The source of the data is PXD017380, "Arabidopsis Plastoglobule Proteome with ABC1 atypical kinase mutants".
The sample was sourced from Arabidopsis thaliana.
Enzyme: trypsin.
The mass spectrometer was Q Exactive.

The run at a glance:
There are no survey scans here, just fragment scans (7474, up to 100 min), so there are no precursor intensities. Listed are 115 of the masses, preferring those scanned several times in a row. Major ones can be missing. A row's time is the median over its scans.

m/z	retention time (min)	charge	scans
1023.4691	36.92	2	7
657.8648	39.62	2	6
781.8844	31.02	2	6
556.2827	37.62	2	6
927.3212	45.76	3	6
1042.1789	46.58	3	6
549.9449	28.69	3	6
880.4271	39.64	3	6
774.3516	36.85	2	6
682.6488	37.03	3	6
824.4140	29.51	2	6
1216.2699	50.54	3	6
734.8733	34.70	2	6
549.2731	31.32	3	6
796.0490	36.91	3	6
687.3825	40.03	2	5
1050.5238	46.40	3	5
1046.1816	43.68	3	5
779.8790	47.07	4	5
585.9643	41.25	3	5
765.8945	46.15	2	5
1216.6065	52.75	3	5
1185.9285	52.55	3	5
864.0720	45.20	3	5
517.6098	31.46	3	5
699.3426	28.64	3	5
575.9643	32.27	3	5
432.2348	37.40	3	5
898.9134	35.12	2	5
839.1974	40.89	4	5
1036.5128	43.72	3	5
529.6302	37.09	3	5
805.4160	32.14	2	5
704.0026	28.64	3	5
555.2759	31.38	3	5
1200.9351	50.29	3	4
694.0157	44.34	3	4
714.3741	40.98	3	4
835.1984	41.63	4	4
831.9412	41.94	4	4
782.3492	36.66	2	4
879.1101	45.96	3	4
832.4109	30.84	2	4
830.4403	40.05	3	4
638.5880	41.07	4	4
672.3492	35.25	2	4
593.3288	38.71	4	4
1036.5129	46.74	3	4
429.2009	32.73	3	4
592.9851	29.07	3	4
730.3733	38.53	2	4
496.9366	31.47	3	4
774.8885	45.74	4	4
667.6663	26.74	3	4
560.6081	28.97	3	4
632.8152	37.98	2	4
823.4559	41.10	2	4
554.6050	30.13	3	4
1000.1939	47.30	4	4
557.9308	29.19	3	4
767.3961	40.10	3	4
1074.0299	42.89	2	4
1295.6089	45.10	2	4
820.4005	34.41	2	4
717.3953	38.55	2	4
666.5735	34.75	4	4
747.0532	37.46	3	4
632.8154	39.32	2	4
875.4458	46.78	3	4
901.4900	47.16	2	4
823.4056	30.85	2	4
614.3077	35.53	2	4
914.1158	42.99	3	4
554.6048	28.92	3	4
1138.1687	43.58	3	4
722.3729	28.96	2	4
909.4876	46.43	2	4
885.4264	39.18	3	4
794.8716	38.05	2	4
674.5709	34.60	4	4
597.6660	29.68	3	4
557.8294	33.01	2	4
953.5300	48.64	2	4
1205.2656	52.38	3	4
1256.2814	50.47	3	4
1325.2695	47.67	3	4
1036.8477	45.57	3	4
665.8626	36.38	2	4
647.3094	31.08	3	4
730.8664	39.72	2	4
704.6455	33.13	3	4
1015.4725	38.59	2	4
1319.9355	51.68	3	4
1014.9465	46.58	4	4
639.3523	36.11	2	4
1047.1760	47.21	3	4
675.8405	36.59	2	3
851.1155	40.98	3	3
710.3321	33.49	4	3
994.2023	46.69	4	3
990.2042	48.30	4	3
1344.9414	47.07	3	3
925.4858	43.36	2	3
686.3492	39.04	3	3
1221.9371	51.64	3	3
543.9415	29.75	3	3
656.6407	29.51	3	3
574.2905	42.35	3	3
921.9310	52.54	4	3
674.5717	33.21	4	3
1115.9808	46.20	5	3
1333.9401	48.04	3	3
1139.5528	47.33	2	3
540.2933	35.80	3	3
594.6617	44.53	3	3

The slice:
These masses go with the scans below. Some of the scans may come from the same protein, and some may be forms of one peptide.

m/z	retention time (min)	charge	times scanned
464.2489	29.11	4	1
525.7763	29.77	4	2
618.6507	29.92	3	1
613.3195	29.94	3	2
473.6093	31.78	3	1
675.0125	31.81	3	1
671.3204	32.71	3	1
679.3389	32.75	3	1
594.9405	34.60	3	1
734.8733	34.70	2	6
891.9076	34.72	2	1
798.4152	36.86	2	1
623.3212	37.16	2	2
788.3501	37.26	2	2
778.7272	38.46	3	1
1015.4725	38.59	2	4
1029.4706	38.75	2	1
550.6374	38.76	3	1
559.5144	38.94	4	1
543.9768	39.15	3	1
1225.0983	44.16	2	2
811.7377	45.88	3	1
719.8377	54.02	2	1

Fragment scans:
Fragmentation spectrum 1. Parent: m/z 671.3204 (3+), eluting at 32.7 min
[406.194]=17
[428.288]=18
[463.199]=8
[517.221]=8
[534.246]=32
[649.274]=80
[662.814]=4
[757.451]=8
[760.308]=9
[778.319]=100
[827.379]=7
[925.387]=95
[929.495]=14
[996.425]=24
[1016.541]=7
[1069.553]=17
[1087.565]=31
Matched peaks: 406.19 is y3+ | 534.25 is y4+ | 649.27 is y5+ | 778.32 is y6+ | 925.39 is y7+ | 463.20 is y7++ | 996.43 is y8+ | 428.29 is b4+ | 757.45 is b7+ | 929.50 is b9+ | 1016.54 is b10+ | 1087.57 is b11+ | 517.22 is y4-NH3+ | 760.31 is y6-H2O+ | 1069.55 is b11-H2O+
Proposed sequence: SKVISELGDSAFEDQC(+57.02)GR(+14.02) (high, 85%)

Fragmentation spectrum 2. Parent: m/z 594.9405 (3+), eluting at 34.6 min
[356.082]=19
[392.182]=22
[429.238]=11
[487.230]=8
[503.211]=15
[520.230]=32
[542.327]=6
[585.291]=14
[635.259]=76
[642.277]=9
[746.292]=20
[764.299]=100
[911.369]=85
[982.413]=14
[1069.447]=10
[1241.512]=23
Matched peaks: 520.23 is y4+ | 635.26 is y5+ | 764.30 is y6+ | 911.37 is y7+ | 982.41 is y8+ | 1069.45 is y9+ | 1241.51 is y11+ | 429.24 is b4+ | 542.33 is b5+ | 503.21 is y4-NH3+ | 746.29 is y6-H2O+
Proposed sequence: VISELGDSAFEDQC(+57.02)GR (very high, 99%)

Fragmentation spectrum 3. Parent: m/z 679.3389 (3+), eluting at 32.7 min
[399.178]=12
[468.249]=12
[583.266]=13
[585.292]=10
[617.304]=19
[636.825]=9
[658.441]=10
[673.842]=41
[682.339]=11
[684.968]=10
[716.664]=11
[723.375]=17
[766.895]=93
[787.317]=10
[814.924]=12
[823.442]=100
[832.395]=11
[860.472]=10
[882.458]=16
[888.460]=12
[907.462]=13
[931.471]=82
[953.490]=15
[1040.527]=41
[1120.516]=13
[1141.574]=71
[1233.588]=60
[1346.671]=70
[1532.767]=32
Matched peaks: 860.47 is y7+ | 1233.59 is y10+ | 617.30 is y10++ | 1346.67 is y11+ | 673.84 is y11++ | 723.38 is y12++ | 1532.77 is y13+ | 766.90 is y13++ | 823.44 is y14++ | 931.47 is y16++ | 814.92 is y14-NH3++
Proposed sequence: SSSELSVLDEEKEEEVVK (high, 90%)

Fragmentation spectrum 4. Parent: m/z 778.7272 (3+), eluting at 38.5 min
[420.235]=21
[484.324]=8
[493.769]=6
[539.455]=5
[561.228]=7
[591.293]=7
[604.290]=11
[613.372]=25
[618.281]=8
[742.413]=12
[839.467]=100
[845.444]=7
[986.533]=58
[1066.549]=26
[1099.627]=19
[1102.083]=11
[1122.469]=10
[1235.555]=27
Matched peaks: 484.32 is y4+ | 613.37 is y5+ | 742.41 is y6+ | 839.47 is y7+ | 420.24 is y7++ | 986.53 is y8+ | 493.77 is y8++ | 1099.63 is y9+ | 845.44 is y14++ | 1066.55 is y18++ | 1102.08 is y19++ | 1122.47 is b10+ | 1235.56 is b11+ | 618.28 is b11++ | 591.29 is int. PHENL
Proposed sequence: MAAQDQPHENLIFPEEVLPR (high, 90%)

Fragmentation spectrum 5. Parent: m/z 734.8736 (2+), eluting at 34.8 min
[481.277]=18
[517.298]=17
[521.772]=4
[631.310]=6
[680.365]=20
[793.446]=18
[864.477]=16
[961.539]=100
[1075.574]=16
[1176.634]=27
Matched peaks: 517.30 is y5+ | 680.37 is y6+ | 793.45 is y7+ | 864.48 is y8+ | 961.54 is y9+ | 481.28 is y9++ | 1075.57 is y10+ | 1176.63 is y11+ | 631.31 is int. PALYGE
Proposed sequence: YETNPALYGELAK (very high, 99%)

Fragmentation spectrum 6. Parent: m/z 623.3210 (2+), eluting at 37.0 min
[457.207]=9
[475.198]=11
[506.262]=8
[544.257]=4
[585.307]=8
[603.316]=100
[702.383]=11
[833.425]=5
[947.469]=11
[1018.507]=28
Matched peaks: 506.26 is y4+ | 603.32 is y5+ | 702.38 is y6+ | 833.43 is y7+ | 947.47 is y8+ | 1018.51 is y9+ | 544.26 is b5+ | 585.31 is y5-H2O+ | 457.21 is int. PPFD
Proposed sequence: NIANMVPPFDK (very high, 99%)

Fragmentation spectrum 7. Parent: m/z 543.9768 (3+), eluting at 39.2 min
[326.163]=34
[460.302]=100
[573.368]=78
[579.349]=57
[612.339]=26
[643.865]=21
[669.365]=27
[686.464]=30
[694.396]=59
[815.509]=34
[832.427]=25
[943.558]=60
Matched peaks: 573.37 is y6+ | 686.46 is y7+ | 815.51 is y8+ | 943.56 is y9+ | 579.35 is y11++ | 643.87 is y12++ | 694.40 is y13++
Proposed sequence: ELTETLQEIIGAGKK (very high, 99%)

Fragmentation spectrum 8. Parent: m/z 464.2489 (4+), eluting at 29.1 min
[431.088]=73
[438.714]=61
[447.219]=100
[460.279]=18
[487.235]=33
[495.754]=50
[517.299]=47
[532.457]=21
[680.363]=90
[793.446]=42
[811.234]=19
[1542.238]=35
Relative to scan 5, the neutral mass is about 385.23 Da heavier. Shared peaks include that scan's y5+, y6+ and y7+.
Matched peaks: 460.28 is y4+ | 517.30 is y5+ | 680.36 is y6+ | 793.45 is y7+ | 447.22 is b7++ | 495.75 is b8++ | 438.71 is b7-NH3++ | 487.24 is b8-NH3++
Proposed sequence: KEKYETNPALYGELAK (high, 90%)

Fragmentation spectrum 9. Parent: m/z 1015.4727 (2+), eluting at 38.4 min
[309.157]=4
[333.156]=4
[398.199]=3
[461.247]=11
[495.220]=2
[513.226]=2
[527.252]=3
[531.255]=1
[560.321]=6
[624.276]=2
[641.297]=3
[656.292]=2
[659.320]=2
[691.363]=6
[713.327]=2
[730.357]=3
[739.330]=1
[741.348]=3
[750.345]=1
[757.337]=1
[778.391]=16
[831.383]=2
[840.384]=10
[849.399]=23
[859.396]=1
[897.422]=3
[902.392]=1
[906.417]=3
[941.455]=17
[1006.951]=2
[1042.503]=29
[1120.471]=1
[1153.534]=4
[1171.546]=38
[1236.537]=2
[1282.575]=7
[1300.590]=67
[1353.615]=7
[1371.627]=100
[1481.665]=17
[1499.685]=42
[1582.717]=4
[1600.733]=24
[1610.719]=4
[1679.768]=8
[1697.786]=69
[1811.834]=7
Matched peaks: 461.25 is y4+ | 560.32 is y5+ | 691.36 is y6+ | 778.39 is y7+ | 941.46 is y8+ | 1042.50 is y9+ | 1171.55 is y10+ | 1300.59 is y11+ | 1371.63 is y12+ | 1499.69 is y13+ | 750.35 is y13++ | 1600.73 is y14+ | 1697.79 is y15+ | 849.40 is y15++ | 1811.83 is y16+ | 906.42 is y16++ | 333.16 is b3+ | 531.26 is b5+ | 659.32 is b6+ | 730.36 is b7+ | 859.40 is b8+ | 1153.53 is y10-H2O+ | 1282.58 is y11-H2O+ | 1353.62 is y12-H2O+ | 1481.67 is y13-H2O+ | 741.35 is y13-H2O++ | 1582.72 is y14-H2O+ | 1679.77 is y15-H2O+ | 840.38 is y15-H2O++ | 897.42 is y16-H2O++ | 713.33 is b7-NH3+ | 1006.95 is precursor-NH3++ | 527.25 is int. PTQAE | 656.29 is int. PTQAEE
Proposed sequence: AFNPTQAEETYSMVTANR (very high, 99%)

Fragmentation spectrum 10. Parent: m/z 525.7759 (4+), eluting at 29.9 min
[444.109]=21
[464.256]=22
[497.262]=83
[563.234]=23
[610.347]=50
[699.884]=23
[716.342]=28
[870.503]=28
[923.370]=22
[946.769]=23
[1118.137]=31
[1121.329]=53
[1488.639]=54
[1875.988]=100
Matched peaks: 497.26 is y4+ | 610.35 is y5+ | 870.50 is y7+ | 699.88 is y12++
Proposed sequence: LKEDSEIDKDGFLINHAR (high, 90%)

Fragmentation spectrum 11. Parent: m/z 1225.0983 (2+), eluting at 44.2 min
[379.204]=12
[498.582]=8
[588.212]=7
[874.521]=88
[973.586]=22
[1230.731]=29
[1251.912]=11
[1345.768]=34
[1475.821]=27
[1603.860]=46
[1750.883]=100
Matched peaks: 379.20 is y3+ | 874.52 is y8+ | 973.59 is y9+ | 1230.73 is y12+ | 1345.77 is y13+ | 1603.86 is y15+ | 1750.88 is y16+
Proposed sequence: LGM(+15.99)M(+15.99)SFFEEDGTVVPVTVVGFR (high, 90%)

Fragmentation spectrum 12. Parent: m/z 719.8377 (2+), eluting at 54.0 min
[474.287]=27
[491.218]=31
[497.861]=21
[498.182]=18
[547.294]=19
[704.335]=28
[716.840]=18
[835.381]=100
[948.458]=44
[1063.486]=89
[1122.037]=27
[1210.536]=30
Matched peaks: 474.29 is y3+ | 704.34 is y5+ | 835.38 is y6+ | 948.46 is y7+ | 1063.49 is y8+ | 1210.54 is y9+ | 491.22 is b4+
Proposed sequence: DLFDIMDDWLR (very high, 99%)

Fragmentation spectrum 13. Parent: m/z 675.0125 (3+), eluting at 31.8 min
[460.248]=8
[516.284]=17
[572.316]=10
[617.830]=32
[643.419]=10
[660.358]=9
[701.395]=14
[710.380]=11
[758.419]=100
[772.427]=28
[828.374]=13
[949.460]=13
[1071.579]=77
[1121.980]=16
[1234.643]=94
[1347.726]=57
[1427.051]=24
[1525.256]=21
Matched peaks: 516.28 is y5+ | 701.40 is y6+ | 772.43 is y7+ | 1071.58 is y10+ | 1234.64 is y11+ | 617.83 is y11++ | 1347.73 is y12+ | 758.42 is y14++
Proposed sequence: YETNPALYGELAK(+57.02)GQSPK (low, 40%)

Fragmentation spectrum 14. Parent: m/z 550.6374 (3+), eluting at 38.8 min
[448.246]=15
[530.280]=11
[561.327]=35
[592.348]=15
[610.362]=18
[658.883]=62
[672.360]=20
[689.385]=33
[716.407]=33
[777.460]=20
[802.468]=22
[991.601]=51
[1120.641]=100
Matched peaks: 592.35 is y5+ | 777.46 is y6+ | 991.60 is y8+ | 1120.64 is y9+ | 610.36 is y10++ | 658.88 is y11++ | 716.41 is y12++
Proposed sequence: AFDPVETIK(+57.02)QGFIK (high, 90%)

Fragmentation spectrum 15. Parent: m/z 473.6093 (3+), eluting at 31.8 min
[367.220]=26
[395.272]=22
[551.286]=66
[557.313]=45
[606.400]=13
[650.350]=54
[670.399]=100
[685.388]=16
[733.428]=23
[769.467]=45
Matched peaks: 551.29 is y5+ | 650.35 is y6+ | 557.31 is b5+ | 670.40 is b6+ | 769.47 is b7+ | 606.40 is b6-CH4SO+
Proposed sequence: M(+15.99)KPLALVVGSKPY (moderate, 75%) or MKP(+15.99)LALVVGSKPY (very low, 10%)

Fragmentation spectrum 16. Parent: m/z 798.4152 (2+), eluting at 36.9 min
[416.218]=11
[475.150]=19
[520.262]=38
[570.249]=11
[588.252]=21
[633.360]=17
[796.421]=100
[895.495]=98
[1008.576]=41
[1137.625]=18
Matched peaks: 633.36 is y6+ | 796.42 is y7+ | 895.50 is y8+ | 1008.58 is y9+ | 1137.63 is y10+ | 588.25 is b5+ | 416.22 is y4-NH3+ | 570.25 is b5-H2O+
Proposed sequence: LTDEEIVYISQSAK (high, 90%)

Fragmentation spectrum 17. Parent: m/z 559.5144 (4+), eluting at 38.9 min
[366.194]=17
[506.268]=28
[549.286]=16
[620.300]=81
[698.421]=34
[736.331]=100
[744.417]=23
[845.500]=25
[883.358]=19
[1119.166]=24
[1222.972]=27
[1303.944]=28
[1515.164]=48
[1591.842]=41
Matched peaks: 506.27 is y3+ | 736.33 is y5+ | 883.36 is y6+ | 620.30 is b10++ | 366.19 is b6-H2O++
Proposed sequence: FTKDEKDLFDIM(+15.99)DDW(+31.99)LR (low, 40%)

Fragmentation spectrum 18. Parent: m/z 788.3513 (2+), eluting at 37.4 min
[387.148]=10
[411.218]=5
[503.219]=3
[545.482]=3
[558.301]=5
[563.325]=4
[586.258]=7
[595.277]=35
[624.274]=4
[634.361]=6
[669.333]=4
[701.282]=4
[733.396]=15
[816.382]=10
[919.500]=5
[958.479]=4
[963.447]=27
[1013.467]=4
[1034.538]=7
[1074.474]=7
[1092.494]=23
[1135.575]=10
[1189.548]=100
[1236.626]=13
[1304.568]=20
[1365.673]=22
Matched peaks: 411.22 is y3+ | 558.30 is y4+ | 816.38 is y6+ | 963.45 is y7+ | 1092.49 is y8+ | 1189.55 is y9+ | 595.28 is y9++ | 1304.57 is y10+ | 387.15 is b4+ | 669.33 is y5-H2O+ | 1074.47 is y8-H2O+ | 503.22 is int. PEFE
Proposed sequence: AAEDPEFET(+27.99)FYTK (high, 85%)

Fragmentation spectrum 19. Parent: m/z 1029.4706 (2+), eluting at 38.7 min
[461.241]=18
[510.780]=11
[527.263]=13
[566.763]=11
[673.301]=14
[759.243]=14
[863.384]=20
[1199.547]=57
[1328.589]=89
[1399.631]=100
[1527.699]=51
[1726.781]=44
Matched peaks: 461.24 is y4+ | 1199.55 is y10+ | 1328.59 is y11+ | 1399.63 is y12+ | 1527.70 is y13+ | 863.38 is y15++
Proposed sequence: AFNPTQAEETYS(+27.99)MVTANR (very low, 25%) or AFNPTQAEET(+27.99)YSMVTANR (very low, 10%)

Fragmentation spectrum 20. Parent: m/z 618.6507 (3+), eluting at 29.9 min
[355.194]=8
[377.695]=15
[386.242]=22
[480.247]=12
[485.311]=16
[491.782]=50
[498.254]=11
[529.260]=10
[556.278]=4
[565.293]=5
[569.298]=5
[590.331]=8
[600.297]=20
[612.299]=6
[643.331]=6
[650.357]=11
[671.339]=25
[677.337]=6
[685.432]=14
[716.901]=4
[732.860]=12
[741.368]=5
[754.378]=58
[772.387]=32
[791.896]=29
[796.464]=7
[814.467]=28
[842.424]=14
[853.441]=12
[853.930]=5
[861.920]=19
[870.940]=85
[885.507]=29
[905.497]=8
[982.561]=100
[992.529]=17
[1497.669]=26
Matched peaks: 590.33 is y5+ | 905.50 is y7+ | 992.53 is y8+ | 565.29 is y9++ | 677.34 is y11++ | 741.37 is y12++ | 791.90 is y13++ | 842.42 is y14++ | 870.94 is y15++ | 556.28 is y9-H2O++ | 861.92 is y15-H2O++ | 355.19 is b4-H2O+ | 732.86 is b13-H2O++
Proposed sequence: LGTTQSHHSLW(+15.99)FAQPK (moderate, 70%)

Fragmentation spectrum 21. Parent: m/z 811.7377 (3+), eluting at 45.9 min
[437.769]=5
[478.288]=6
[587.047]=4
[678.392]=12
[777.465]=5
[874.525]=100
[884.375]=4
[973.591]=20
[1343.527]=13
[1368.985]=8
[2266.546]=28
Matched peaks: 678.39 is y6+ | 777.47 is y7+ | 874.53 is y8+ | 437.77 is y8++ | 973.59 is y9+ | 478.29 is y9-H2O++ | 1343.53 is b12-H2O+
Proposed sequence: LGMM(+15.99)SFFEEDGTVVPVTVVGFR (very low, 30%) or LGM(+15.99)MSFFEEDGTVVPVTVVGFR (very low, 30%)

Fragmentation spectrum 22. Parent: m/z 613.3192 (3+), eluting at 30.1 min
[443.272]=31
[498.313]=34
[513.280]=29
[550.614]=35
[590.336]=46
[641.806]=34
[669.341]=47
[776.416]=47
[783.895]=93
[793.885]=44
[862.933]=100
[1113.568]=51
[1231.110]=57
Matched peaks: 590.34 is y5+ | 776.42 is y6+ | 1113.57 is y9+ | 669.34 is y11++ | 783.90 is y13++ | 862.93 is y15++
Proposed sequence: LGTTQSHHSLWFAQPK (high, 90%)

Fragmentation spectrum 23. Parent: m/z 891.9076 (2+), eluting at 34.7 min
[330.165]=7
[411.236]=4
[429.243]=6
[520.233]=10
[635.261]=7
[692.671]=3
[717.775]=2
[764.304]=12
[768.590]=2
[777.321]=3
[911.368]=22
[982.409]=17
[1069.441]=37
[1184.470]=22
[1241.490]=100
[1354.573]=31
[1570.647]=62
The same neutral mass as scan 2, at another charge and at about the same time. Shared peaks include that scan's b4+, y4+, y5+, y6+, y7+, y8+, y9+ and y11+.
Matched peaks: 520.23 is y4+ | 635.26 is y5+ | 764.30 is y6+ | 911.37 is y7+ | 982.41 is y8+ | 1069.44 is y9+ | 1184.47 is y10+ | 1241.49 is y11+ | 1354.57 is y12+ | 1570.65 is y14+ | 429.24 is b4+ | 777.32 is y14-NH3++ | 330.17 is int. ISE
Proposed sequence: VISELGDSAFEDQC(+57.02)GR (very high, 99%)

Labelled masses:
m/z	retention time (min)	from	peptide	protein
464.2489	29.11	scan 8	KEKYETNPALYGELAK	BCA1 (or a close relative)
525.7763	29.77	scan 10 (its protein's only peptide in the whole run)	LKEDSEIDKDGFLINHAR	At2g17695 (rests on one peptide)
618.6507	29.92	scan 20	LGTTQSHHSLW(+15.99)FAQPK (uncertain)	rps3, if the peptide is right
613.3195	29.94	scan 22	LGTTQSHHSLWFAQPK	rps3
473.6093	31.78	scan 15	M(+15.99)KPLALVVGSKPY (site uncertain)	FKBP17-2
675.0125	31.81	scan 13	YETNPALYGELAK(+57.02)GQSPK (only a guess)	BCA1 (or a close relative), if the peptide is right
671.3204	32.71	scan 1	SKVISELGDSAFEDQC(+57.02)GR(+14.02)	BCA1
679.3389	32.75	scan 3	SSSELSVLDEEKEEEVVK	Pyruvate dehydrogenase E1 component subunit alpha (A0A7G2DRX4)
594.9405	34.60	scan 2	VISELGDSAFEDQC(+57.02)GR	BCA1
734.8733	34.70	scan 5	YETNPALYGELAK	BCA1 (or a close relative)
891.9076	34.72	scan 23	VISELGDSAFEDQC(+57.02)GR	BCA1
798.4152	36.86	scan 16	LTDEEIVYISQSAK	GAMMACA2
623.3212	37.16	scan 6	NIANMVPPFDK	BCA1 (or a close relative)
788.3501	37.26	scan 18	AAEDPEFET(+27.99)FYTK	psbD
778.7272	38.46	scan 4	MAAQDQPHENLIFPEEVLPR	psbD
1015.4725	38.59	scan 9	AFNPTQAEETYSMVTANR	psbD
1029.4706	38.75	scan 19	AFNPTQAEETYS(+27.99)MVTANR (only a guess)	psbD, if the peptide is right
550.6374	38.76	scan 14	AFDPVETIK(+57.02)QGFIK	BCA1
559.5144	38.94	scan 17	FTKDEKDLFDIM(+15.99)DDW(+31.99)LR (only a guess)	psbD, if the peptide is right
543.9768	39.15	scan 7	ELTETLQEIIGAGKK	At5g13450
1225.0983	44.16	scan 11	LGM(+15.99)M(+15.99)SFFEEDGTVVPVTVVGFR	RPL3A
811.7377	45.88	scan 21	LGMM(+15.99)SFFEEDGTVVPVTVVGFR (only a guess)	RPL3A, if the peptide is right
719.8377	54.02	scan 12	DLFDIMDDWLR	psbD

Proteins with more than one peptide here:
- Scans 1, 2, 5, 6, 8, 14 and 23: 6 peptides of Beta carbonic anhydrase 1, chloroplastic (BCA1, P27140). These scans cover residues 125-138, 141-156, 190-200 and 262-279 of its 347 residues. 3 of the peptides could also come from a close relative. Scan 13 may belong here too.
- Scans 4, 9, 12 and 18: 4 peptides of Photosystem II D2 protein (psbD, P56761). These scans cover residues 14-24, 235-252, 306-318 and 330-349 of its 353 residues. Scans 17 and 19 may belong here too.